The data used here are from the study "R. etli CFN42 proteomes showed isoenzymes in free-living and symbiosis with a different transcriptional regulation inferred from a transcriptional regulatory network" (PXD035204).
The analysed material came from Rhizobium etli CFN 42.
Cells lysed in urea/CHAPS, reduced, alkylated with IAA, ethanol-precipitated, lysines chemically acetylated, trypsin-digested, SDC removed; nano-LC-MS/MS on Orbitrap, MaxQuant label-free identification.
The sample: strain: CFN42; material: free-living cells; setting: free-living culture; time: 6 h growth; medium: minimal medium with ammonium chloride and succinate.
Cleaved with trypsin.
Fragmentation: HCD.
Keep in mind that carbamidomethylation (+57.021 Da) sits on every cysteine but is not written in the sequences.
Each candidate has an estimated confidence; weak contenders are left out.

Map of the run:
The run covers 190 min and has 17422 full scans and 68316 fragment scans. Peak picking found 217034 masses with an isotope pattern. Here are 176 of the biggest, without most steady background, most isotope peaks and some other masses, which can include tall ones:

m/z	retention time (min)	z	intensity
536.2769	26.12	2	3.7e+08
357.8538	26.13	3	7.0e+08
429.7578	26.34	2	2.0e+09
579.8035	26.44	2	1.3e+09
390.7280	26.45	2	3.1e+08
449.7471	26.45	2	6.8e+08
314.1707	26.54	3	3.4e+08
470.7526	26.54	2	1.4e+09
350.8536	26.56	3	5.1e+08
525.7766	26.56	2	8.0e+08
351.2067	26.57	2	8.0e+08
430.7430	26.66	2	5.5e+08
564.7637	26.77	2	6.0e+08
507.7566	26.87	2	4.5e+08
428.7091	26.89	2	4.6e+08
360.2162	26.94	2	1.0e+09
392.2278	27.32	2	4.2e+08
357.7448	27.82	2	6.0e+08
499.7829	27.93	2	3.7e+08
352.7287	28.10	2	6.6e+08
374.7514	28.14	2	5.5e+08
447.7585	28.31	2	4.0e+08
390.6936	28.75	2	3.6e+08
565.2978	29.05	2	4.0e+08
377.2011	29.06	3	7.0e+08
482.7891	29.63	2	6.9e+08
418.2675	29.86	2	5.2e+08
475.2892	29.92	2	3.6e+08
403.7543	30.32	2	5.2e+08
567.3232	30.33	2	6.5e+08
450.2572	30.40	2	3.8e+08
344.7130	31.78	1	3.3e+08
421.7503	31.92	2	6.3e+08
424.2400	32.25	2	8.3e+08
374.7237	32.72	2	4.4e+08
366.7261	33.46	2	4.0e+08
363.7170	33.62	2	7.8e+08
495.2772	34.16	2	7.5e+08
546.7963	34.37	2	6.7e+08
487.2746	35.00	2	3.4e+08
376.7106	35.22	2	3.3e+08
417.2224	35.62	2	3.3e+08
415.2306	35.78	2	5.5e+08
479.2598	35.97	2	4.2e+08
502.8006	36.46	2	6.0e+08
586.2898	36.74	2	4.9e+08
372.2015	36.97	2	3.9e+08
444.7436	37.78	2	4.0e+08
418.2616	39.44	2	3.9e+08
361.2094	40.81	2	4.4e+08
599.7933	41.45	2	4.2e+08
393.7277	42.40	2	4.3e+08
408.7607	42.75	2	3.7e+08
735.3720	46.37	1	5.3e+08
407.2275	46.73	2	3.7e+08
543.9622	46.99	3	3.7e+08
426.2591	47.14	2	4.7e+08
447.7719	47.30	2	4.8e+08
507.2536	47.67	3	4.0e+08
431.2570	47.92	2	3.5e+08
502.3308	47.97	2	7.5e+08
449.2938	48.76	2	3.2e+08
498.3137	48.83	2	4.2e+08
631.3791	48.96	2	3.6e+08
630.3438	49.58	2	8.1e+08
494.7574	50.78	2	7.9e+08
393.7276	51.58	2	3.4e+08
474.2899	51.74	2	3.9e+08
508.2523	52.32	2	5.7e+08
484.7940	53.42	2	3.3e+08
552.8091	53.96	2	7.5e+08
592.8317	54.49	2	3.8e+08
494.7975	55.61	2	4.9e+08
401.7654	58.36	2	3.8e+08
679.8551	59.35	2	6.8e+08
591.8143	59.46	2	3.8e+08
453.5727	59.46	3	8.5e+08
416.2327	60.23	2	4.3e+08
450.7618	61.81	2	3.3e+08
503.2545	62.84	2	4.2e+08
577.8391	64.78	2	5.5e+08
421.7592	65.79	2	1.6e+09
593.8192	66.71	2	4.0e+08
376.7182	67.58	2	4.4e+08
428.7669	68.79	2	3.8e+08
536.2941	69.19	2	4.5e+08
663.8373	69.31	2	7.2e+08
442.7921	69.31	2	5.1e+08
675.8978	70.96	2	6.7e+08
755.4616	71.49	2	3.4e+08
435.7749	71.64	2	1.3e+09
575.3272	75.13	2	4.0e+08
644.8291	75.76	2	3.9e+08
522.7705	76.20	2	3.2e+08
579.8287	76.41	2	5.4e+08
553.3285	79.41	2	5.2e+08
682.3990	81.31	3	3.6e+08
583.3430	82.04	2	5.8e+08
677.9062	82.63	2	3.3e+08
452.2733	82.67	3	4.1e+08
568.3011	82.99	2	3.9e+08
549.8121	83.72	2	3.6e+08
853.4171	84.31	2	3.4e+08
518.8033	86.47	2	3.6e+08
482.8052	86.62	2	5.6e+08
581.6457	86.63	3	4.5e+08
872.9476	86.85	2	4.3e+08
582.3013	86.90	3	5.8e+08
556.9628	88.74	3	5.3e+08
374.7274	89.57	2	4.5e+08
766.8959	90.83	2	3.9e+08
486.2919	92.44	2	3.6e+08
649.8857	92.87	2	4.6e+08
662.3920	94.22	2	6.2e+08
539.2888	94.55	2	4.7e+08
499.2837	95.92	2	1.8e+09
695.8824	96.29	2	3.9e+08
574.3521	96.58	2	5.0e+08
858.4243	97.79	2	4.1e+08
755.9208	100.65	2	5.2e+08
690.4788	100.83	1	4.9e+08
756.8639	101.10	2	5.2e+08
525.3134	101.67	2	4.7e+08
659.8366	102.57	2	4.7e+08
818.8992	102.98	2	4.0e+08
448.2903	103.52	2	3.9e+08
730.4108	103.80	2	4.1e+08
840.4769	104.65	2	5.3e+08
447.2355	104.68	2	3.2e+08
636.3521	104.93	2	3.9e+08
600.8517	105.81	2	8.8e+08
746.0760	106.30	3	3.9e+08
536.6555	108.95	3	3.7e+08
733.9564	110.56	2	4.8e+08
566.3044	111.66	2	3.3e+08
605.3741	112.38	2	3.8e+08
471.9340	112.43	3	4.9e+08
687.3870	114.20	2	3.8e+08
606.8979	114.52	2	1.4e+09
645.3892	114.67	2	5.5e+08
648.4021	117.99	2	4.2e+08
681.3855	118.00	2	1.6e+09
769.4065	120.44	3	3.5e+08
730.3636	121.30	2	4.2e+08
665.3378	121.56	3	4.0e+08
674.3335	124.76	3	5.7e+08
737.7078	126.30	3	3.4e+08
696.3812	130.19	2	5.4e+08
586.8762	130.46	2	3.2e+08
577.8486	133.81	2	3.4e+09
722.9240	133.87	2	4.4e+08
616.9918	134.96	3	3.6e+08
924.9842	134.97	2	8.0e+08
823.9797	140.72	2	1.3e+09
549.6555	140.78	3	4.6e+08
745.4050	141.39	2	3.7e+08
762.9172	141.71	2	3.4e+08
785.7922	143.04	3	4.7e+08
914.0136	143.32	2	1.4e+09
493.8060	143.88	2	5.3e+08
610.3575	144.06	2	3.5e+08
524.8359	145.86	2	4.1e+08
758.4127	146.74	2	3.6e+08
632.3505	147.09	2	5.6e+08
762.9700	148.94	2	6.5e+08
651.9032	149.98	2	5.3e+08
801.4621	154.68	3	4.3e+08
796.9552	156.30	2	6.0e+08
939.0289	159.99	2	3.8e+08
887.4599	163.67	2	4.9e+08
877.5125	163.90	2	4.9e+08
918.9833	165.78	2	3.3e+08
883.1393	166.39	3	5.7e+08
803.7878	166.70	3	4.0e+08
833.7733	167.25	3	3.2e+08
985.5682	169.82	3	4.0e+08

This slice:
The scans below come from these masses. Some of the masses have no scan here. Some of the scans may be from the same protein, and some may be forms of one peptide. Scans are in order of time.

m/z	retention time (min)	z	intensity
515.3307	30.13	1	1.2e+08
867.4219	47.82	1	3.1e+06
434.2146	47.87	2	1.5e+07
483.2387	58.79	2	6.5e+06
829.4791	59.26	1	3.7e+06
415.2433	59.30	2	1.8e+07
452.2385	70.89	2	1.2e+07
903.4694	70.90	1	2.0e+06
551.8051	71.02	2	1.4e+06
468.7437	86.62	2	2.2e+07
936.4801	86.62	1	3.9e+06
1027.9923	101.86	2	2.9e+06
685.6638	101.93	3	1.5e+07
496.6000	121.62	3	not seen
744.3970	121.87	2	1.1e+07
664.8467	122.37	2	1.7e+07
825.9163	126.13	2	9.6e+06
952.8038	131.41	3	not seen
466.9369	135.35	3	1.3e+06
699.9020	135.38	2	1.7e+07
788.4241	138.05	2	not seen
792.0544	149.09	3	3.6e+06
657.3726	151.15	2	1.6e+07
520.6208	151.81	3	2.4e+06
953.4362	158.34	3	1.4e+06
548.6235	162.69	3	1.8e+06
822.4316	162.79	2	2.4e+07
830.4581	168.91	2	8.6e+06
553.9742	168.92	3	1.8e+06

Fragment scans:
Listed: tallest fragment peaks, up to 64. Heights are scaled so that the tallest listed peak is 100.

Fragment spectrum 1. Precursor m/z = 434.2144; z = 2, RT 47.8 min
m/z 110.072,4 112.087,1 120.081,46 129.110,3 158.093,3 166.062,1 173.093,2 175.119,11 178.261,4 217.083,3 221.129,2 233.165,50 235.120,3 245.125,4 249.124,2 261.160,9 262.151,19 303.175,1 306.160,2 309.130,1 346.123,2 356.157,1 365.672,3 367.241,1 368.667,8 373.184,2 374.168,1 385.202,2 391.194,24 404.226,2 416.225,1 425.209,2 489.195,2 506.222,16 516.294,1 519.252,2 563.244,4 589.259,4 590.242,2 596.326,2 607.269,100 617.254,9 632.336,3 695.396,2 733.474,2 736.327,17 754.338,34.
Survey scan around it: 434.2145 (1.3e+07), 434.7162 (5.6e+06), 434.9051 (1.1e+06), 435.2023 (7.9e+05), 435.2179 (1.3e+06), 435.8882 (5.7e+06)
Ions assigned:
| m/z | ion |
|---|---|
| 175.12 | y1 +R |
| 262.15 | y2 +S |
| 391.19 | y3 +E |
| 506.22 | y4 +D |
| 607.27 | y5 +T |
| 754.34 | y6 +F |
| 261.16 | b2 +LF |
| 158.09 | y1-NH3 |
| 245.13 | y2-NH3 |
| 373.18 | y3-H2O |
| 374.17 | y3-NH3 |
| 489.20 | y4-NH3 |
| 589.26 | y5-H2O |
| 590.24 | y5-NH3 |
| 736.33 | y6-H2O |
| 368.67 | y6-H2O 2+ |
| 233.17 | a2 |
| 425.21 | precursor-H2O 2+ |
| 217.08 | int TD |
| 221.13 | int FT-CO |
| 249.12 | int FT |
| 346.12 | int TDE |
| 112.09 | imm(R-NH3) |
| 120.08 | imm(F) |
Ranking:
* LFTDESR - secure, 99%
From: Methionine synthase (metH, Q2K667)

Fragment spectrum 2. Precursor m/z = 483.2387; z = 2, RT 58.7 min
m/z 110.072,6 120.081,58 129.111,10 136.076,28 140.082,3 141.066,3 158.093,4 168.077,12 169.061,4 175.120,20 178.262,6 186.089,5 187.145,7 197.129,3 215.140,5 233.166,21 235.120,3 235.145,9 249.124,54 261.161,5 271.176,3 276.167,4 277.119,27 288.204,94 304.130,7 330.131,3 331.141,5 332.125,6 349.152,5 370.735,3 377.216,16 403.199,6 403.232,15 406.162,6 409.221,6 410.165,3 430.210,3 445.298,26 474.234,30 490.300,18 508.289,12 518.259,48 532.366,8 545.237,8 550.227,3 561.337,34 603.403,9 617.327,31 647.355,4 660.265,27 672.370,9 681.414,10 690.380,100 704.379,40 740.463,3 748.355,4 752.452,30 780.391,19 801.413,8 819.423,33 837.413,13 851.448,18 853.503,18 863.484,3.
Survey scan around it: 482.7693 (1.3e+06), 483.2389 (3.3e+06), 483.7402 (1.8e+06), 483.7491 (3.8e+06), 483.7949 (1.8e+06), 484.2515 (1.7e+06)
Ions assigned:
| m/z | ion |
|---|---|
| 175.12 | y1 +R |
| 288.20 | y2 +I |
| 403.23 | y3 +D |
| 518.26 | y4 +D |
| 617.33 | y5 +V |
| 780.39 | y6 +Y |
| 837.41 | y7 +G |
| 186.09 | b2 +QG |
| 349.15 | b3 +Y |
| 271.18 | y2-NH3 |
| 168.08 | b2-H2O |
| 169.06 | b2-NH3 |
| 331.14 | b3-H2O |
| 332.13 | b3-NH3 |
| 430.21 | b4-H2O |
| 545.24 | b5-H2O |
| 660.27 | b6-H2O |
| 158.09 | a2 |
| 474.23 | precursor-H2O 2+ |
| 330.13 | int VDD |
| 136.08 | imm(Y) |
Ranking:
* QGYVDDIR - secure, 99%
From: Methionine synthase (metH, Q2K667)
Probably co-isolated: FEEALTTR (2+, m/z 483.75): y2 276.17, b2 277.12, y3 377.22, b3 406.16, y4 490.30, y5 561.34, y6 690.38, y7 819.42

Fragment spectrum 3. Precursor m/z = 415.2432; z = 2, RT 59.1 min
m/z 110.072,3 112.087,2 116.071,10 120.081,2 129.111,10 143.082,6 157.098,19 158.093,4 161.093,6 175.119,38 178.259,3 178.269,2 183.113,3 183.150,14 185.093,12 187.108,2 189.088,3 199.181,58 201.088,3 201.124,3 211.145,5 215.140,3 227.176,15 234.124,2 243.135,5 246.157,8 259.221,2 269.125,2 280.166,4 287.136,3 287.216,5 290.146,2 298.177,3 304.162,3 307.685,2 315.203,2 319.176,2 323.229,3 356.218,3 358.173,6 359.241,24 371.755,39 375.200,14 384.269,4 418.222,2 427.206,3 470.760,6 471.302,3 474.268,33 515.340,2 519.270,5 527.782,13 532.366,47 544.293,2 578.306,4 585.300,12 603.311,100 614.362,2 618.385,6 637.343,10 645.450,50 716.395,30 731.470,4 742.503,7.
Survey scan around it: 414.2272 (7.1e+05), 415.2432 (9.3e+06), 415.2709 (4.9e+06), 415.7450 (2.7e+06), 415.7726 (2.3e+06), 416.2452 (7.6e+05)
Ions assigned:
| m/z | ion |
|---|---|
| 175.12 | y1 +R |
| 304.16 | y2 +E |
| 375.20 | y3 +A |
| 474.27 | y4 +V |
| 603.31 | y5 +E |
| 716.40 | y6 +L |
| 227.18 | b2 +LL |
| 356.22 | b3 +E |
| 158.09 | y1-NH3 |
| 287.14 | y2-NH3 |
| 358.17 | y3-NH3 |
| 585.30 | y5-H2O |
| 199.18 | a2 |
| 201.09 | int AE |
| 215.14 | int LE-CO |
| 243.14 | int LE |
| 112.09 | imm(R-NH3) |
Ranking:
* LLEVAER - probable, 95%
From: Methionine synthase (metH, Q2K667)

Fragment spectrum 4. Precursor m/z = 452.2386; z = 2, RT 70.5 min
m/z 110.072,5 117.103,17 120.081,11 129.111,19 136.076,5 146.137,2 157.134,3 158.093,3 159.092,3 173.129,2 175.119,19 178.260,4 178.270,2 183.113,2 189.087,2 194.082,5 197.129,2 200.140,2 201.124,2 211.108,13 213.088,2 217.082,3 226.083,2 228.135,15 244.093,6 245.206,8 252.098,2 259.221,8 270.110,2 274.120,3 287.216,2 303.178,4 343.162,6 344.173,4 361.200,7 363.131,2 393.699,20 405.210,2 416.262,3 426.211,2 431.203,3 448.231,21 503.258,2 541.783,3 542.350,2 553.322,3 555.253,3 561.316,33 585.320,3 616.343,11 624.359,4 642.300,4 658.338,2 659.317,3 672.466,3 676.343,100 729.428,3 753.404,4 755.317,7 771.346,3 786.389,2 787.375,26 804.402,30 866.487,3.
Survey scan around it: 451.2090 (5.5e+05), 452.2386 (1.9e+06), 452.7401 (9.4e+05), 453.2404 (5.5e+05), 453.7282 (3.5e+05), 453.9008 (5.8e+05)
Ions assigned:
| m/z | ion |
|---|---|
| 175.12 | y1 +R |
| 361.20 | y2 +W |
| 448.23 | y3 +S |
| 561.32 | y4 +L |
| 676.34 | y5 +D |
| 804.40 | y6 +Q |
| 228.14 | b2 +VQ |
| 343.16 | b3 +D |
| 158.09 | y1-NH3 |
| 344.17 | y2-NH3 |
| 431.20 | y3-NH3 |
| 658.34 | y5-H2O |
| 659.32 | y5-NH3 |
| 786.39 | y6-H2O |
| 787.38 | y6-NH3 |
| 393.70 | y6-H2O 2+ |
| 211.11 | b2-NH3 |
| 200.14 | a2 |
| 173.13 | int LS-CO |
| 183.11 | int LS-H2O |
| 201.12 | int LS |
| 244.09 | int QD |
| 274.12 | int SW |
| 159.09 | imm(W) |
Ranking:
* VQDLSWR - secure, 99%
From: Methionine synthase (metH, Q2K667)

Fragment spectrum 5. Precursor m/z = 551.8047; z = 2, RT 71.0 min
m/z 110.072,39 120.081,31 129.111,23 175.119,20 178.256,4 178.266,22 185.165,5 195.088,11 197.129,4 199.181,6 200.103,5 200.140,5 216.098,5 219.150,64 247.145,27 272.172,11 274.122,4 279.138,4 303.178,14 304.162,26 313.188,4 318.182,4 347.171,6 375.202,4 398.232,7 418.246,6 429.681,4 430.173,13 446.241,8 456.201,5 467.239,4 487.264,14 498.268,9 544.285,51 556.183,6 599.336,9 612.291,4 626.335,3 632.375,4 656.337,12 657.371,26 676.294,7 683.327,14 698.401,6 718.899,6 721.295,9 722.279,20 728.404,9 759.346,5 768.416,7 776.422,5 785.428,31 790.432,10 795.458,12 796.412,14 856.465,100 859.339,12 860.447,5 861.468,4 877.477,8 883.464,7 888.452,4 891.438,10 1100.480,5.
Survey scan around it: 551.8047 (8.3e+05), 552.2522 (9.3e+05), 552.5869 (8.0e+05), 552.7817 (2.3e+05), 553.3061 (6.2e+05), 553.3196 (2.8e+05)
Ions assigned:
| m/z | ion |
|---|---|
| 175.12 | y1 +R |
| 487.26 | y4 +PTN |
| 544.29 | y5 +G |
| 657.37 | y6 +I |
| 728.40 | y7 +A |
| 785.43 | y8 +G |
| 856.47 | y9 +A |
| 247.15 | b2 +FV |
| 318.18 | b3 +A |
| 375.20 | b4 +G |
| 446.24 | b5 +A |
| 219.15 | a2 |
| 418.25 | a5 |
| 200.10 | int AGA |
| 216.10 | int TN |
| 313.19 | int AGAI |
| 120.08 | imm(F) |
Ranking:
* FVAGAIGPTNR - secure, 99%
From: Methionine synthase (metH, Q2K667)

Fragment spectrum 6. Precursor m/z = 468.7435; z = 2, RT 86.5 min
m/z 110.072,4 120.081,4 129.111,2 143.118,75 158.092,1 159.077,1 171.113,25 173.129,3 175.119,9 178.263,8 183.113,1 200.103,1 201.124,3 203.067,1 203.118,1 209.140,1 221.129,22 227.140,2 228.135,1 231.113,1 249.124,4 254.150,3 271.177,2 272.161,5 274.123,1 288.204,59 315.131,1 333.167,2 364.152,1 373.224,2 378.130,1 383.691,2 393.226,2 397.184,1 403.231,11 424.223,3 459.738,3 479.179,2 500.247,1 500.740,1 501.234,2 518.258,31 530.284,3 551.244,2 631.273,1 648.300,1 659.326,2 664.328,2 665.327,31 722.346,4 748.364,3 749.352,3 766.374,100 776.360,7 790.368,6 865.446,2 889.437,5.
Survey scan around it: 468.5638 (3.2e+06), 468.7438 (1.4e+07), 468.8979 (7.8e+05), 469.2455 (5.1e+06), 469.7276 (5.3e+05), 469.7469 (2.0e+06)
Ions assigned:
| m/z | ion |
|---|---|
| 175.12 | y1 +R |
| 288.20 | y2 +L |
| 403.23 | y3 +D |
| 518.26 | y4 +D |
| 665.33 | y5 +F |
| 333.17 | y5 2+ |
| 766.37 | y6 +T |
| 383.69 | y6 2+ |
| 865.45 | y7 +V |
| 171.11 | b2 +AV |
| 272.16 | b3 +T |
| 158.09 | y1-NH3 |
| 271.18 | y2-NH3 |
| 500.25 | y4-H2O |
| 501.23 | y4-NH3 |
| 648.30 | y5-NH3 |
| 748.36 | y6-H2O |
| 749.35 | y6-NH3 |
| 424.22 | y7-H2O 2+ |
| 254.15 | b3-H2O |
| 631.27 | b6-H2O |
| 143.12 | a2 |
| 459.74 | precursor-H2O 2+ |
| 173.13 | int VT-CO |
| 183.11 | int VT-H2O |
| 201.12 | int VT |
| 221.13 | int TF-CO |
| 231.11 | int TF-H2O |
| 249.12 | int TF |
| 364.15 | int TFD |
| 378.13 | int FDD |
| 479.18 | int TFDD |
| 120.08 | imm(F) |
Ranking:
* AVTFDDLR - secure, 99%
From: Methionine synthase (metH, Q2K667)

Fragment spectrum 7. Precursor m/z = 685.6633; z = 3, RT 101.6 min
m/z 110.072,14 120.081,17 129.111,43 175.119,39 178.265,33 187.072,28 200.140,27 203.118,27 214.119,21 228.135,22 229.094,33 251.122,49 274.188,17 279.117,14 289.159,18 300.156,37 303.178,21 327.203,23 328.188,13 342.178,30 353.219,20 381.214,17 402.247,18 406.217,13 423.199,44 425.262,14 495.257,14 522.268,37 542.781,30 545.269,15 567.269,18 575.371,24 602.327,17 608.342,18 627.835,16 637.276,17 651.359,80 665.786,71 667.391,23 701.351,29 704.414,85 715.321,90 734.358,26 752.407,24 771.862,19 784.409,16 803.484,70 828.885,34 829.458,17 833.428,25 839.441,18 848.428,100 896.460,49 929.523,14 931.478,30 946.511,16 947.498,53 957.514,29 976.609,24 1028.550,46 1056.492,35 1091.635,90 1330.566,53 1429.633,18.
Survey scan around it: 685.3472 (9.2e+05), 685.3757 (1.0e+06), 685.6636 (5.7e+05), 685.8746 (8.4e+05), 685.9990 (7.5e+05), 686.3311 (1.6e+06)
Ions assigned:
| m/z | ion |
|---|---|
| 175.12 | y1 +R |
| 425.26 | y3 +HI |
| 651.36 | y5 +PE |
| 752.41 | y6 +T |
| 839.44 | y7 +S |
| 896.46 | y8 +G |
| 1056.49 | y9 +C |
| 637.28 | y11 2+ +GC |
| 1330.57 | y12 +G |
| 665.79 | y12 2+ |
| 1429.63 | y13 +V |
| 715.32 | y13 2+ |
| 771.86 | y14 2+ +I |
| 828.89 | y15 2+ +N |
| 187.07 | b2 +EG |
| 300.16 | b3 +L |
| 381.21 | b4-H2O |
| 495.26 | b5-H2O |
| 608.34 | b6-H2O |
| 214.12 | int VGG |
| 327.20 | int LVN |
| 110.07 | imm(H) |
Ranking:
* EGLVNIVGGCCGSTPEHIR - secure, 99%
From: Methionine synthase (metH, Q2K667)

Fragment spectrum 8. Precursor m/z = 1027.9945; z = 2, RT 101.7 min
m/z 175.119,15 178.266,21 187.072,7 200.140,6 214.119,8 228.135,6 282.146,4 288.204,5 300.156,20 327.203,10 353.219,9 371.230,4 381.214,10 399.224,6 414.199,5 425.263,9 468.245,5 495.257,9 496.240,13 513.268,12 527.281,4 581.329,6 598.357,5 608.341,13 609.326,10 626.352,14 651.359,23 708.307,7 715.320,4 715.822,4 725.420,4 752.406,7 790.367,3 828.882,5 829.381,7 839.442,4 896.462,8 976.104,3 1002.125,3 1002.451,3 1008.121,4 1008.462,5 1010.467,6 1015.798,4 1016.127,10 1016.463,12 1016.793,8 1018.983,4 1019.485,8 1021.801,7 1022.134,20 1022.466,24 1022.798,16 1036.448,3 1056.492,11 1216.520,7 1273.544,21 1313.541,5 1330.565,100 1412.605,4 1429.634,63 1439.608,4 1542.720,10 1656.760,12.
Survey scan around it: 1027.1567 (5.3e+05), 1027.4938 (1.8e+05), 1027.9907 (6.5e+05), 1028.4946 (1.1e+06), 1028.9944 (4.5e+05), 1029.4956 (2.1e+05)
The same neutral mass as scan 7, in a different charge state and at about the same time. Shared peaks include scan 7's y6, y7, y8, y9, y12, y13, y13 2+ and y15 2+.
Ions assigned:
| m/z | ion |
|---|---|
| 175.12 | y1 +R |
| 288.20 | y2 +I |
| 425.26 | y3 +H |
| 651.36 | y5 +PE |
| 752.41 | y6 +T |
| 839.44 | y7 +S |
| 896.46 | y8 +G |
| 1056.49 | y9 +C |
| 1216.52 | y10 +C |
| 1273.54 | y11 +G |
| 1330.57 | y12 +G |
| 1429.63 | y13 +V |
| 715.32 | y13 2+ |
| 1542.72 | y14 +I |
| 1656.76 | y15 +N |
| 828.88 | y15 2+ |
| 187.07 | b2 +EG |
| 300.16 | b3 +L |
| 399.22 | b4 +V |
| 513.27 | b5 +N |
| 626.35 | b6 +I |
| 725.42 | b7 +V |
| 1313.54 | y12-NH3 |
| 1412.61 | y13-NH3 |
| 282.15 | b3-H2O |
| 381.21 | b4-H2O |
| 495.26 | b5-H2O |
| 496.24 | b5-NH3 |
| 608.34 | b6-H2O |
| 609.33 | b6-NH3 |
| 371.23 | a4 |
| 598.36 | a6 |
| 1018.98 | precursor-H2O 2+ |
| 1019.49 | precursor-NH3 2+ |
| 200.14 | int NI-CO |
| 214.12 | int VN |
| 228.14 | int NI |
| 327.20 | int LVN |
| 715.82 | y13 2+ iso1 |
| 829.38 | y15 2+ iso1 |
Ranking:
* EGLVNIVGGCCGSTPEHIR - secure, 99%
From: Methionine synthase (metH, Q2K667)

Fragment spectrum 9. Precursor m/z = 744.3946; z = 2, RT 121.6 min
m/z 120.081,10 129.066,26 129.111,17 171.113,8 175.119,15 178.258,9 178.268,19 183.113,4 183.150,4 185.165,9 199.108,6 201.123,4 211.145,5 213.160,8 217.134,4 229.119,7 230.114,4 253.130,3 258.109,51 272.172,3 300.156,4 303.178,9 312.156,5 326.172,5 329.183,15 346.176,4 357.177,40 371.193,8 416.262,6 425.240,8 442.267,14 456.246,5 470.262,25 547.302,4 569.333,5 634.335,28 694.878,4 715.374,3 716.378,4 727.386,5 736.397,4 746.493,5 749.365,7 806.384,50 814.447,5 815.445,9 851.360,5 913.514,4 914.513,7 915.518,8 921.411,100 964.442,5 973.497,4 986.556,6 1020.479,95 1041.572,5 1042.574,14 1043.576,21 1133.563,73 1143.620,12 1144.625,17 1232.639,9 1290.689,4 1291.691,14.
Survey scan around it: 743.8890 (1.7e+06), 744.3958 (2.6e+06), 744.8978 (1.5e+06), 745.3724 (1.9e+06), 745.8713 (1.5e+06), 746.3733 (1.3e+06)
Ions assigned:
| m/z | ion |
|---|---|
| 175.12 | y1 +R |
| 272.17 | y2 +P |
| 715.37 | y6 |
| 814.45 | y7 +V |
| 913.51 | y8 +V |
| 1041.57 | y10 +GA |
| 199.11 | b2 +TP |
| 346.18 | b3 +F |
| 171.11 | a2 |
| 120.08 | imm(F) |
Ranking:
* TPFTGAVVENLSPR - probable, 90%
From: Serine protease DO-like protein (degPch3, Q2K9I4)
Probably co-isolated: GAEVLVDGDSMLGAR (2+, m/z 745.37): b2 129.07, b3 258.11, y3 303.18, b4 357.18, y4 416.26, b5 470.26, y5 547.30, b6 569.33, y6 634.34, y7 749.37, y8 806.38, y9 921.41, y10 1020.48, y11 1133.56, y12 1232.64

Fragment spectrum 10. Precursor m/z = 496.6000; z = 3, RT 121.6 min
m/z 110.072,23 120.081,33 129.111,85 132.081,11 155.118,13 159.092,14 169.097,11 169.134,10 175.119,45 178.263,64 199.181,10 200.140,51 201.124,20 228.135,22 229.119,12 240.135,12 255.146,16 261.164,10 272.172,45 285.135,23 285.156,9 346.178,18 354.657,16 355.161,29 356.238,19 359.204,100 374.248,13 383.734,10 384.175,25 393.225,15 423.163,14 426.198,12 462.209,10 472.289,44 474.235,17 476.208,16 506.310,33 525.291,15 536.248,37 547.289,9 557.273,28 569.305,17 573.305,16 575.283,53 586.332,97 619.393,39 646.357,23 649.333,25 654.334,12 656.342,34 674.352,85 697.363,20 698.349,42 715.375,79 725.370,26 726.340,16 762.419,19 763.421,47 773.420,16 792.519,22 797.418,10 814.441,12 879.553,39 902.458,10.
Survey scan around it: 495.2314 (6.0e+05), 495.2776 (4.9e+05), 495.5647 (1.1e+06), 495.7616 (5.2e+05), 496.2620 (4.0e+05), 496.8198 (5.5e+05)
Same neutral mass as scan 9, at another charge and at about the same time. The peaks in common include that scan's b3, y1, y2, y6 and y7.
Ions assigned:
| m/z | ion |
|---|---|
| 175.12 | y1 +R |
| 272.17 | y2 +P |
| 359.20 | y3 +S |
| 472.29 | y4 +L |
| 586.33 | y5 +N |
| 715.38 | y6 +E |
| 814.44 | y7 +V |
| 346.18 | b3 +TPF |
| 575.28 | b6 +TGA |
| 674.35 | b7 +V |
| 773.42 | b8 +V |
| 902.46 | b9 +E |
| 255.15 | y2-NH3 |
| 228.14 | y4-NH3 2+ |
| 569.31 | y5-NH3 |
| 285.16 | y5-NH3 2+ |
| 697.36 | y6-H2O |
| 698.35 | y6-NH3 |
| 797.42 | y7-NH3 |
| 557.27 | b6-H2O |
| 656.34 | b7-H2O |
| 547.29 | a6 |
| 646.36 | a7 |
| 201.12 | int LS |
| 229.12 | int VE |
| 474.24 | int PFTGA |
| 573.31 | int PFTGAV |
| 120.08 | imm(F) |
Ranking:
* TPFTGAVVENLSPR - secure, 99%
From: Serine protease DO-like protein (degPch3, Q2K9I4)

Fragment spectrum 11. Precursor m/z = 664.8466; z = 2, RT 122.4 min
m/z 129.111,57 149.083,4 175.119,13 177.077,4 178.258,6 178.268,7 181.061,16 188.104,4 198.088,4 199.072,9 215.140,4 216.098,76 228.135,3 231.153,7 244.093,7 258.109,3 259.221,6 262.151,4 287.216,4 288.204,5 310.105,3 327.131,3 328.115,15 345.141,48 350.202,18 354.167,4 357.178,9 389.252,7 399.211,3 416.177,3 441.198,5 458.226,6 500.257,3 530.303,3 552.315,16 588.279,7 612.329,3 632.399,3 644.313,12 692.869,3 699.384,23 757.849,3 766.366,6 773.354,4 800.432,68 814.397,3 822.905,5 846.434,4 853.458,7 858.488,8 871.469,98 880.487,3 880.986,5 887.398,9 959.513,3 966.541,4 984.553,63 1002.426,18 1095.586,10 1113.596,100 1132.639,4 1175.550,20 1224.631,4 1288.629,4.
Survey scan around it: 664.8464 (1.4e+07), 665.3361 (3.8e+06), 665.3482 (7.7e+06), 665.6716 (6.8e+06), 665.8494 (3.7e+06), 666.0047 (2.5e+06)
Ions assigned:
| m/z | ion |
|---|---|
| 175.12 | y1 +R |
| 288.20 | y2 +L |
| 389.25 | y3 +T |
| 552.32 | y4 +Y |
| 699.38 | y5 +F |
| 800.43 | y6 +T |
| 871.47 | y7 +A |
| 984.55 | y8 +L |
| 1113.60 | y9 +E |
| 216.10 | b2 +SQ |
| 345.14 | b3 +E |
| 458.23 | b4 +L |
| 853.46 | y7-H2O |
| 966.54 | y8-H2O |
| 1095.59 | y9-H2O |
| 1224.63 | y10-NH3 |
| 612.33 | y10-H2O 2+ |
| 198.09 | b2-H2O |
| 199.07 | b2-NH3 |
| 327.13 | b3-H2O |
| 328.12 | b3-NH3 |
| 441.20 | b4-NH3 |
| 188.10 | a2 |
| 215.14 | int TL |
| 258.11 | int QE |
Ranking:
* SQELATFYTLR - secure, 99%
From: Methionine synthase (metH, Q2K667)

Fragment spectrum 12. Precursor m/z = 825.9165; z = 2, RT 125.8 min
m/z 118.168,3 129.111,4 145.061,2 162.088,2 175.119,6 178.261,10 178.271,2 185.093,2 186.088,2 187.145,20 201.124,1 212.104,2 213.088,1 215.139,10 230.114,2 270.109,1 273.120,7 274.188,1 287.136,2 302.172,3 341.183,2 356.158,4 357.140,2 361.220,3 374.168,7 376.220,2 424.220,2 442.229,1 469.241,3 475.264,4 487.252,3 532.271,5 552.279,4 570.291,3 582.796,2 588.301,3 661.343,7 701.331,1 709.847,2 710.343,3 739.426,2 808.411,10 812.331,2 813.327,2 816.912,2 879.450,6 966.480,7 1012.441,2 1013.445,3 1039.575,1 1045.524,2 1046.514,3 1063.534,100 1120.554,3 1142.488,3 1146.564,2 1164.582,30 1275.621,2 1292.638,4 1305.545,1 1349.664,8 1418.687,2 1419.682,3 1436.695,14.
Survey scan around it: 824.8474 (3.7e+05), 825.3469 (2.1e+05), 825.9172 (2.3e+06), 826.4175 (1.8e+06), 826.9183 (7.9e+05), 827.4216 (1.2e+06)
Ions assigned:
| m/z | ion |
|---|---|
| 175.12 | y1 +R |
| 274.19 | y2 +V |
| 361.22 | y3 +S |
| 475.26 | y4 +N |
| 661.34 | y5 +W |
| 808.41 | y6 +F |
| 879.45 | y7 +A |
| 966.48 | y8 +S |
| 1063.53 | y9 +P |
| 532.27 | y9 2+ |
| 1164.58 | y10 +T |
| 582.80 | y10 2+ |
| 1292.64 | y11 +Q |
| 1349.66 | y12 +G |
| 1436.70 | y13 +S |
| 215.14 | b2 +TL |
| 302.17 | b3 +S |
| 487.25 | b5 +GQ |
| 588.30 | b6 +T |
| 1045.52 | y9-H2O |
| 1046.51 | y9-NH3 |
| 1146.56 | y10-H2O |
| 1275.62 | y11-NH3 |
| 1418.69 | y13-H2O |
| 709.85 | y13-H2O 2+ |
| 710.34 | y13-NH3 2+ |
| 341.18 | b4-H2O |
| 469.24 | b5-H2O |
| 570.29 | b6-H2O |
| 187.15 | a2 |
| 816.91 | precursor-H2O 2+ |
| 145.06 | int SG |
| 185.09 | int PS |
| 186.09 | int GQ |
| 201.12 | int LS |
| 212.10 | int QT-H2O |
| 230.11 | int QT |
| 273.12 | int SGQ |
| 287.14 | int GQT |
| 374.17 | int SGQT |
| 1419.68 | y13-H2O iso1 |
Ranking:
* TLSGQTPSAFWNSVR - secure, 99%
From: Methionine synthase (metH, Q2K667)

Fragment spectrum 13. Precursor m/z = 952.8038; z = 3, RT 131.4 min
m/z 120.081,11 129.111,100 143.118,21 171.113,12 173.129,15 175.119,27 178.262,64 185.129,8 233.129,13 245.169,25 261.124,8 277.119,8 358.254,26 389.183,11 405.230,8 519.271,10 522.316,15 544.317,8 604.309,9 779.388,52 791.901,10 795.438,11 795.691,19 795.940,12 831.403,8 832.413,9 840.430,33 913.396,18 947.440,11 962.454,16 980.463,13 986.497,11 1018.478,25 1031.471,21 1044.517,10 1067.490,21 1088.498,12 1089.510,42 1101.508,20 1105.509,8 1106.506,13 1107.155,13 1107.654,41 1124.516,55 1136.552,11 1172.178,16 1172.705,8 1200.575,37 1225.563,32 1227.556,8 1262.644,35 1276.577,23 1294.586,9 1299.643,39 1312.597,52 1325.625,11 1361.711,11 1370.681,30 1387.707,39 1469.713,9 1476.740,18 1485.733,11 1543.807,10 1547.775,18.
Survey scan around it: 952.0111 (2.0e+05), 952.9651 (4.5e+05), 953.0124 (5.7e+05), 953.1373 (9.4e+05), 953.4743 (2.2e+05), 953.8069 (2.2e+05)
Ions assigned: no ion series assigned
Ranking: no reliable match

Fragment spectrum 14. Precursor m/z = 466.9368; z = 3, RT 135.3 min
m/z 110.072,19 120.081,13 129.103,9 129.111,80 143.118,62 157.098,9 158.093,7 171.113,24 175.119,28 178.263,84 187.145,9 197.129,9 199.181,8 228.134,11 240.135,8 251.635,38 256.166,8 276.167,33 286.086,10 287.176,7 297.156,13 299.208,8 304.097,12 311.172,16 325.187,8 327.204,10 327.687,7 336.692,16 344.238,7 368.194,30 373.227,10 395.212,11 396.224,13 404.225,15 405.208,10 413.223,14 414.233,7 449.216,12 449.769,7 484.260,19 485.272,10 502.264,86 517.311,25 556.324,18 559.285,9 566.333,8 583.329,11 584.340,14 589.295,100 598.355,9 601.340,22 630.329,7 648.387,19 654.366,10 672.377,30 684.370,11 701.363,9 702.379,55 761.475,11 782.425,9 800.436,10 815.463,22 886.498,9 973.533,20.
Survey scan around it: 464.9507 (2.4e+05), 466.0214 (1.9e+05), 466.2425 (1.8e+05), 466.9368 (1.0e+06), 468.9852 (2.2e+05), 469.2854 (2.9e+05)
Ions assigned:
| m/z | ion |
|---|---|
| 175.12 | y1 +R |
| 276.17 | y2 +T |
| 405.21 | y3 +E |
| 502.26 | y4 +P |
| 251.64 | y4 2+ |
| 589.30 | y5 +S |
| 702.38 | y6 +L |
| 815.46 | y7 +L |
| 886.50 | y8 +A |
| 973.53 | y9 +S |
| 171.11 | b2 +AV |
| 228.13 | b3 +G |
| 327.20 | b4 +V |
| 584.34 | b7 +VSA |
| 158.09 | y1-NH3 |
| 684.37 | y6-H2O |
| 566.33 | b7-H2O |
| 143.12 | a2 |
| 299.21 | a4 |
| 129.10 | int VG-CO |
| 157.10 | int VG |
| 256.17 | int VGV |
Ranking:
* AVGVVSALLSPETR - secure, 99%
From: Methionine synthase (metH, Q2K667)

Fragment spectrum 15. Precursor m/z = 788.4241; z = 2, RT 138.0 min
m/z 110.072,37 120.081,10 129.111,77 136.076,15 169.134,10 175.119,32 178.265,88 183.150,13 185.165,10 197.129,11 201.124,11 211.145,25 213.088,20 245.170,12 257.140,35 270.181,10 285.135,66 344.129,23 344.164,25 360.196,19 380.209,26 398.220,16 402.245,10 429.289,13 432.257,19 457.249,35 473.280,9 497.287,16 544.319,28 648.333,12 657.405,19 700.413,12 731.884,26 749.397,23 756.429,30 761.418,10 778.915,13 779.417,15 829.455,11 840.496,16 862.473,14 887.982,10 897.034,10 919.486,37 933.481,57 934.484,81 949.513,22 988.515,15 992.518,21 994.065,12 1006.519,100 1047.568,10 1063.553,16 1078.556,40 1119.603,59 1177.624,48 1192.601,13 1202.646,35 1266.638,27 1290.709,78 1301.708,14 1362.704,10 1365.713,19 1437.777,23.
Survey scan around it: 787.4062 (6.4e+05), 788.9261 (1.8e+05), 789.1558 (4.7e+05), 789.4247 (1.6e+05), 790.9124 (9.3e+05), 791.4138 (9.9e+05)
Ions assigned:
| m/z | ion |
|---|---|
| 175.12 | y1 +R |
| 432.26 | y4 +LSG |
| 648.33 | y6 +TD |
| 761.42 | y7 +I |
| 862.47 | y8 +T |
| 919.49 | y9 +G |
| 1006.52 | y10 +S |
| 1119.60 | y11 +I |
| 1266.64 | y12 +M(+15.99) |
| 1365.71 | y13 +V |
| 731.88 | y14 2+ +P |
| 211.15 | b2 +LP |
| 457.25 | b4 +VM(+15.99) |
| 988.52 | y10-H2O |
| 1202.65 | y12-CH4SO |
| 1301.71 | y13-CH4SO |
| 183.15 | a2 |
| 756.43 | precursor-CH4SO 2+ |
| 779.42 | precursor-H2O 2+ |
| 344.16 | int PVM(+15.99) |
| 360.20 | int VM(+15.99)I |
Ranking:
* LPVM(+15.99)ISGTITDLSGR - secure, 99%
From: Methionine synthase (metH, Q2K667)
Probably co-isolated: HFLVETVFAGGEIR (2+, m/z 787.92): b2 285.14, b3 398.22, b4 497.29, y7 749.40, y9 949.51, y10 1078.56, y11 1177.62, y12 1290.71, y13 1437.78

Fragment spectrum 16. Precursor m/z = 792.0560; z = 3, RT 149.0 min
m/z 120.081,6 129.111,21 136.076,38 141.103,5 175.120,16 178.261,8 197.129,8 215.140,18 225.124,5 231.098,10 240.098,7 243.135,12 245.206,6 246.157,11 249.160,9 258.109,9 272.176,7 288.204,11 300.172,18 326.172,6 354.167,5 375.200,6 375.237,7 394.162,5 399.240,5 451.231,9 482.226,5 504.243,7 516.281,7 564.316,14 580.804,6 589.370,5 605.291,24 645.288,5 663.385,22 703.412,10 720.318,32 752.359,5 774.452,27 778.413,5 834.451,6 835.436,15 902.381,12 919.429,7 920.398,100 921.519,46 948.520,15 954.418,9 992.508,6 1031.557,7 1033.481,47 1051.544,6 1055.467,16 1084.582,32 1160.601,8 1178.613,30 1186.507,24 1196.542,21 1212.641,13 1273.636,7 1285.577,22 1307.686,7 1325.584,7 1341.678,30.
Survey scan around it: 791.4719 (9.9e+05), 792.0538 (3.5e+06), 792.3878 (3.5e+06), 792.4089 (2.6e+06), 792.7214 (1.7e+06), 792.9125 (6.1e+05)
Ions assigned:
| m/z | ion |
|---|---|
| 175.12 | y1 +R |
| 246.16 | y2 +A |
| 375.20 | y3 +E |
| 504.24 | y4 +E |
| 605.29 | y5 +T |
| 720.32 | y6 +D |
| 920.40 | y8 +EA |
| 1033.48 | y9 +I |
| 1196.54 | y10 +Y |
| 1325.58 | y11 +E |
| 243.14 | b2 +LE |
| 451.23 | b4 +HA |
| 564.32 | b5 +L |
| 663.39 | b6 +V |
| 778.41 | b7 +N(+0.98) |
| 835.44 | b8 +G |
| 948.52 | b9 +I |
| 1178.61 | b11 +TE |
| 1341.68 | b12 +Y |
| 902.38 | y8-H2O |
| 225.12 | b2-H2O |
| 1031.56 | b10-H2O |
| 516.28 | b10-H2O 2+ |
| 1160.60 | b11-H2O |
| 580.80 | b11-H2O 2+ |
| 215.14 | a2 |
| 231.10 | int TE |
| 394.16 | int TEY |
| 136.08 | imm(Y) |
Ranking:
* LEHALVN(+0.98)GITEYIEADTEEAR - secure, 99%
From: Methionine synthase (metH, Q2K667)

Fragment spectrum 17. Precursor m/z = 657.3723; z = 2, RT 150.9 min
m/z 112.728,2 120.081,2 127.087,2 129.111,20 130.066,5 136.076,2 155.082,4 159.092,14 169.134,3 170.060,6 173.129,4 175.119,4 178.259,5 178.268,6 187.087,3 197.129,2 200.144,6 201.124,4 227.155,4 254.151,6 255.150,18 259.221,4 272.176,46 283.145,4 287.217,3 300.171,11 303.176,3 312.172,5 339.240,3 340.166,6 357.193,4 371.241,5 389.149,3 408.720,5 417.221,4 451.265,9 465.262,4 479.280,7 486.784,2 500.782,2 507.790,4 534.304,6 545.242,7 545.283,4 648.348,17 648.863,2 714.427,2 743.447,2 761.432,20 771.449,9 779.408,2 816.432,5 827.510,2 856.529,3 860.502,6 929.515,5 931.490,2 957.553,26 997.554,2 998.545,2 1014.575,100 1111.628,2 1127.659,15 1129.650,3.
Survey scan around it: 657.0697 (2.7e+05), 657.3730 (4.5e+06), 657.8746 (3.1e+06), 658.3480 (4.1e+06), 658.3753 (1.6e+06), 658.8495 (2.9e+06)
Ions assigned:
| m/z | ion |
|---|---|
| 175.12 | y1 +R |
| 272.18 | y2 +P |
| 371.24 | y3 +V |
| 534.30 | y4 +Y |
| 648.35 | y5 +N |
| 761.43 | y6 +L |
| 860.50 | y7 +V |
| 957.55 | y8 +P |
| 479.28 | y8 2+ |
| 1014.58 | y9 +G |
| 507.79 | y9 2+ |
| 1127.66 | y10 +L |
| 300.17 | b2 +WL |
| 357.19 | b3 +G |
| 997.55 | y9-NH3 |
| 648.86 | precursor-NH3 2+ |
| 127.09 | int GP-CO |
| 155.08 | int GP |
| 169.13 | int PV-CO |
| 197.13 | int PV |
| 254.15 | int GPV |
| 136.08 | imm(Y) |
| 159.09 | imm(W) |
Ranking:
* WLGPVLNYVPR - secure, 99%
From: Methionine synthase (metH, Q2K667)

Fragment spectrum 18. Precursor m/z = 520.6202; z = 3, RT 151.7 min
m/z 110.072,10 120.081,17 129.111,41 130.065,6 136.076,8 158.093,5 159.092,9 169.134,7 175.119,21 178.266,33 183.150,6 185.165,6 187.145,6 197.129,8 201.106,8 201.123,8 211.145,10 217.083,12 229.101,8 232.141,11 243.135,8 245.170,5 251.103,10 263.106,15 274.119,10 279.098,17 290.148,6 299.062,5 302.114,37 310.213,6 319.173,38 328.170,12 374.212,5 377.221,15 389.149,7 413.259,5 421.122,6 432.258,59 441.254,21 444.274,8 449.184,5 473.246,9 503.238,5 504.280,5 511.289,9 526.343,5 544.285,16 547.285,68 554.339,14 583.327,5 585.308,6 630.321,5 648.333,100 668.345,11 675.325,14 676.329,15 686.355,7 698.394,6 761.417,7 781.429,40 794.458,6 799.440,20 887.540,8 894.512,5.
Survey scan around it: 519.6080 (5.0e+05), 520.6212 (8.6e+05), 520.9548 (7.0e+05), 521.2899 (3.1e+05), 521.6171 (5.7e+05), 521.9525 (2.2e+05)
Compared with scan 15, this peptide measures about 15.99 Da lighter. The peaks in common include that scan's b2, y1, y4, y6 and y7. Moved by the same mass: that scan's b4 to 441.25.
Ions assigned:
| m/z | ion |
|---|---|
| 175.12 | y1 +R |
| 232.14 | y2 +G |
| 319.17 | y3 +S |
| 432.26 | y4 +L |
| 547.29 | y5 +D |
| 648.33 | y6 +T |
| 761.42 | y7 +I |
| 211.15 | b2 +LP |
| 310.21 | b3 +V |
| 441.25 | b4 +M |
| 554.34 | b5 +I |
| 698.39 | b7 +SG |
| 799.44 | b8 +T |
| 158.09 | y1-NH3 |
| 630.32 | y6-H2O |
| 781.43 | b8-H2O |
| 894.51 | b9-H2O |
| 183.15 | a2 |
| 413.26 | a4 |
| 526.34 | a5 |
| 169.13 | int PV-CO |
| 197.13 | int PV |
| 201.12 | int IS |
| 217.08 | int TD |
| 328.17 | int PVM |
| 585.31 | int PVMISG |
Ranking:
* LPVMISGTITDLSGR - secure, 99%
From: Methionine synthase (metH, Q2K667)

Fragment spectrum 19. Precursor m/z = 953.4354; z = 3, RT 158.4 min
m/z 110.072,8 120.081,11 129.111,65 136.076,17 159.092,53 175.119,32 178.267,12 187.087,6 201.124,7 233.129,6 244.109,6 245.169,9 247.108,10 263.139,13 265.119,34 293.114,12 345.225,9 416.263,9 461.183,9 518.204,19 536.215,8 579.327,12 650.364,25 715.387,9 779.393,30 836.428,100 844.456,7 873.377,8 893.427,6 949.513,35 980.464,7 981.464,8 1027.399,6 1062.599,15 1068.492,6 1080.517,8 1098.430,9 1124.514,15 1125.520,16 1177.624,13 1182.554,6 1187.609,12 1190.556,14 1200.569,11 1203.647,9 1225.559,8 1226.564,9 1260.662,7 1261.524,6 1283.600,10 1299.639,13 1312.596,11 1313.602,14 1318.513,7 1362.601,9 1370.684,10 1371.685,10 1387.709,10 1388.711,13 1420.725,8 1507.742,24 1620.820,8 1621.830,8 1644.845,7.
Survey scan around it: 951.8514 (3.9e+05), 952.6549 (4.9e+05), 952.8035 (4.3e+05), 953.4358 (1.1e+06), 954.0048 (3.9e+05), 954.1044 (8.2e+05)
Ions assigned:
| m/z | ion |
|---|---|
| 175.12 | y1 +R |
| 345.23 | y3 +GI |
| 416.26 | y4 +A |
| 579.33 | y5 +Y |
| 650.36 | y6 +A |
| 836.43 | y8 +GE |
| 949.51 | y9 +I |
| 1062.60 | y10 +L |
| 1177.62 | y11 +D |
| 1507.74 | y14 +SNE |
| 1620.82 | y15 +L |
| 1080.52 | y20 2+ |
| 1190.56 | y22 2+ +GY |
| 1283.60 | y23 2+ +W |
| 293.11 | b2 +EY |
| 536.22 | b4 +WG |
| 461.18 | b3-H2O |
| 518.20 | b4-H2O |
| 265.12 | a2 |
| 201.12 | int LS |
| 244.11 | int WG |
| 110.07 | imm(H) |
| 136.08 | imm(Y) |
| 159.09 | imm(W) |
| 1621.83 | y15 iso1 |
Ranking:
* EYWGYASDEHLSNEDLIGEAYAGIR - secure, 99%
From: Methionine synthase (metH, Q2K667)

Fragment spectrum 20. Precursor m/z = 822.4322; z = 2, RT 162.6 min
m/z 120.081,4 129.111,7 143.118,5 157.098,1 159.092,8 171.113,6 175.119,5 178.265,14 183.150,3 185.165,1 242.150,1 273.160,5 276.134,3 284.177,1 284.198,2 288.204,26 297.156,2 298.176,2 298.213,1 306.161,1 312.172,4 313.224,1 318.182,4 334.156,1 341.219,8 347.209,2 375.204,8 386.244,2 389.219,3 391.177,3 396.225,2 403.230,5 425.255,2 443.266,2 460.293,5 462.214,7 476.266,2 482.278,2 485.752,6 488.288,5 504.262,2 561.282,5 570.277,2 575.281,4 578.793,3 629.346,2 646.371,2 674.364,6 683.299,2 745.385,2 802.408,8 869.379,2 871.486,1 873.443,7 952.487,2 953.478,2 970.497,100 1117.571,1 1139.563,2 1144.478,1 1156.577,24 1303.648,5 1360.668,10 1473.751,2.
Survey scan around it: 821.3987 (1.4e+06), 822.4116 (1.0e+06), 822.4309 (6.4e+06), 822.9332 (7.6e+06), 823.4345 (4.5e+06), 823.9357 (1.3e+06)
Ions assigned:
| m/z | ion |
|---|---|
| 175.12 | y1 +R |
| 288.20 | y2 +I |
| 403.23 | y3 +D |
| 575.28 | y5 +GD |
| 745.39 | y7 +AV |
| 802.41 | y8 +G |
| 873.44 | y9 +A |
| 485.75 | y10 2+ +P |
| 1156.58 | y11 +W |
| 578.79 | y11 2+ |
| 1303.65 | y12 +F |
| 1360.67 | y13 +G |
| 1473.75 | y14 +I |
| 171.11 | b2 +AV |
| 284.20 | b3 +I |
| 341.22 | b4 +G |
| 488.29 | b5 +F |
| 674.36 | b6 +W |
| 953.48 | y10-NH3 |
| 570.28 | y11-NH3 2+ |
| 143.12 | a2 |
| 313.22 | a4 |
| 460.29 | a5 |
| 646.37 | a6 |
| 157.10 | int VG |
| 297.16 | int PAGA |
| 306.16 | int FW-CO |
| 318.18 | int IGF |
| 334.16 | int FW |
| 391.18 | int GFW |
| 396.23 | int PAGAV |
| 504.26 | int IGFW |
| 120.08 | imm(F) |
| 159.09 | imm(W) |
Ranking:
* AVIGFWPAGAVGDDIR - secure, 99%
From: Methionine synthase (metH, Q2K667)

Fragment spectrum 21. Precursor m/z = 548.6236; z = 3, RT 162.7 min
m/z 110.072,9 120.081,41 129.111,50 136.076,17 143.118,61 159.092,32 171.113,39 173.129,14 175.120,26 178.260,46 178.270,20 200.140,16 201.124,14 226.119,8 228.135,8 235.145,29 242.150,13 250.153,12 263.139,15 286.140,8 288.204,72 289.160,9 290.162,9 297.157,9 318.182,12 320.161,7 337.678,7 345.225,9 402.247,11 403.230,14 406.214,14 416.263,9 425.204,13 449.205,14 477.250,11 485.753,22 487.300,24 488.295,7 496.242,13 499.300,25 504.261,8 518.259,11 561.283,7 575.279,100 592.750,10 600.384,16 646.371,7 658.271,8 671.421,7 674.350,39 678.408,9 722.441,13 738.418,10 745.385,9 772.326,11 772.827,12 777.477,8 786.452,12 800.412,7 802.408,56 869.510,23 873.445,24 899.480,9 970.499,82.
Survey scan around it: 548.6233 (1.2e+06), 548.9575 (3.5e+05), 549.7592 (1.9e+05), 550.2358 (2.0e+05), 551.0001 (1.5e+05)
Same neutral mass as scan 20, in a different charge state and at about the same time. Shared peaks include scan 20's y1, y2, y3, y5, y7, y8, y9 and y10 2+.
Ions assigned:
| m/z | ion |
|---|---|
| 175.12 | y1 +R |
| 288.20 | y2 +I |
| 403.23 | y3 +D |
| 518.26 | y4 +D |
| 575.28 | y5 +G |
| 674.35 | y6 +V |
| 337.68 | y6 2+ |
| 745.39 | y7 +A |
| 802.41 | y8 +G |
| 873.45 | y9 +A |
| 485.75 | y10 2+ +P |
| 171.11 | b2 +AV |
| 899.48 | b9 |
| 143.12 | a2 |
| 226.12 | int PAG |
| 228.14 | int GAV |
| 297.16 | int PAGA |
| 318.18 | int IGF |
| 504.26 | int IGFW |
| 120.08 | imm(F) |
| 159.09 | imm(W) |
Ranking:
* AVIGFWPAGAVGDDIR - secure, 99%
From: Methionine synthase (metH, Q2K667)

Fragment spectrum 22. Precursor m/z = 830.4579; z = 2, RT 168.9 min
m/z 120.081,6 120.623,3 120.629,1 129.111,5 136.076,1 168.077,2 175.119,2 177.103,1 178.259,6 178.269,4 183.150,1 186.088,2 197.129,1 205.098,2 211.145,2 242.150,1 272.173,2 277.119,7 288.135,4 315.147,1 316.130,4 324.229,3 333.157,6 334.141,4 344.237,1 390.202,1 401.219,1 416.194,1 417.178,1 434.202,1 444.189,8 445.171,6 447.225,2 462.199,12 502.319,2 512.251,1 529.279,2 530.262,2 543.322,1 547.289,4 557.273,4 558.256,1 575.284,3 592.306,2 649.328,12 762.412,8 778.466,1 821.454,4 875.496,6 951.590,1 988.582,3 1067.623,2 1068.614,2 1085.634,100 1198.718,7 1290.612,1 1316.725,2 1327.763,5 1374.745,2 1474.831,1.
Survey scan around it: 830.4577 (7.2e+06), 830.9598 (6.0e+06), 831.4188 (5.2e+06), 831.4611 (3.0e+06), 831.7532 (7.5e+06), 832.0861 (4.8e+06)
Ions assigned:
| m/z | ion |
|---|---|
| 175.12 | y1 +R |
| 592.31 | y6 |
| 649.33 | y7 +G |
| 762.41 | y8 +I |
| 875.50 | y9 +L |
| 988.58 | y10 +L |
| 1085.63 | y11 +P |
| 543.32 | y11 2+ |
| 1198.72 | y12 +I |
| 1327.76 | y13 +E |
| 1474.83 | y14 +F |
| 186.09 | b2 +QG |
| 333.16 | b3 +F |
| 462.20 | b4 +E |
| 575.28 | b5 +I |
| 1068.61 | b10 |
| 447.23 | y4-NH3 |
| 1067.62 | y11-H2O |
| 168.08 | b2-H2O |
| 315.15 | b3-H2O |
| 316.13 | b3-NH3 |
| 444.19 | b4-H2O |
| 445.17 | b4-NH3 |
| 557.27 | b5-H2O |
| 558.26 | b5-NH3 |
| 434.20 | a4 |
| 547.29 | a5 |
| 821.45 | precursor-H2O 2+ |
| 177.10 | int GF-CO |
| 183.15 | int IP-CO |
| 205.10 | int GF |
| 211.15 | int IP |
| 277.12 | int FE |
| 324.23 | int IPL |
| 334.14 | int GFE |
| 390.20 | int FEI |
| 120.08 | imm(F) |
Ranking:
* QGFEIPLLIGGATTSR - secure, 99%
From: Methionine synthase (metH, Q2K667)

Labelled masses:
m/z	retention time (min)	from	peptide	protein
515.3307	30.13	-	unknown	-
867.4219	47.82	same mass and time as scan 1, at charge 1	LFTDESR	metH
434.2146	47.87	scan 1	LFTDESR	metH
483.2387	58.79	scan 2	QGYVDDIR	metH
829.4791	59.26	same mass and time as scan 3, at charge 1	LLEVAER	metH
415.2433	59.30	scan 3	LLEVAER	metH
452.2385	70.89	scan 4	VQDLSWR	metH
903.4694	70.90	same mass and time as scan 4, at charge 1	VQDLSWR	metH
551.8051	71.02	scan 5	FVAGAIGPTNR	metH
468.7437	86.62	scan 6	AVTFDDLR	metH
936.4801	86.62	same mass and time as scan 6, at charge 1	AVTFDDLR	metH
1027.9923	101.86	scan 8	EGLVNIVGGCCGSTPEHIR	metH
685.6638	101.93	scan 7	EGLVNIVGGCCGSTPEHIR	metH
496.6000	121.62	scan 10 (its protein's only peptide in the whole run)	TPFTGAVVENLSPR	degPch3 (rests on one peptide)
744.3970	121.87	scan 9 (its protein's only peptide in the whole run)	TPFTGAVVENLSPR	degPch3 (rests on one peptide)
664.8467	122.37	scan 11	SQELATFYTLR	metH
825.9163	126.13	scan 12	TLSGQTPSAFWNSVR	metH
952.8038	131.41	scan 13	unknown	-
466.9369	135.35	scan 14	AVGVVSALLSPETR	metH
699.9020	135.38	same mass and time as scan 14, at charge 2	AVGVVSALLSPETR	metH
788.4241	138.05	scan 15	LPVM(+15.99)ISGTITDLSGR	metH
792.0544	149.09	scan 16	LEHALVN(+0.98)GITEYIEADTEEAR	metH
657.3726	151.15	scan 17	WLGPVLNYVPR	metH
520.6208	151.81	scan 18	LPVMISGTITDLSGR	metH
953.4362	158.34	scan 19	EYWGYASDEHLSNEDLIGEAYAGIR	metH
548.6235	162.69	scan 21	AVIGFWPAGAVGDDIR	metH
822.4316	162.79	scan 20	AVIGFWPAGAVGDDIR	metH
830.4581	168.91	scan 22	QGFEIPLLIGGATTSR	metH
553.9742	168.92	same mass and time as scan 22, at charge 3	QGFEIPLLIGGATTSR	metH

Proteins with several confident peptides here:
- Scans 1, 2, 3, 4, 5, 6, 7, 8, 11, 12, 14, 15, 16, 17, 18, 19, 20, 21 and 22: 16 peptides of Methionine synthase (metH, Q2K667). These scans cover residues 155-165, 180-187, 234-263, 328-346, 658-664, 675-681, 689-709, 855-870, 895-916, 1030-1063, 1144-1168 and 1251-1261 of its 1271 residues.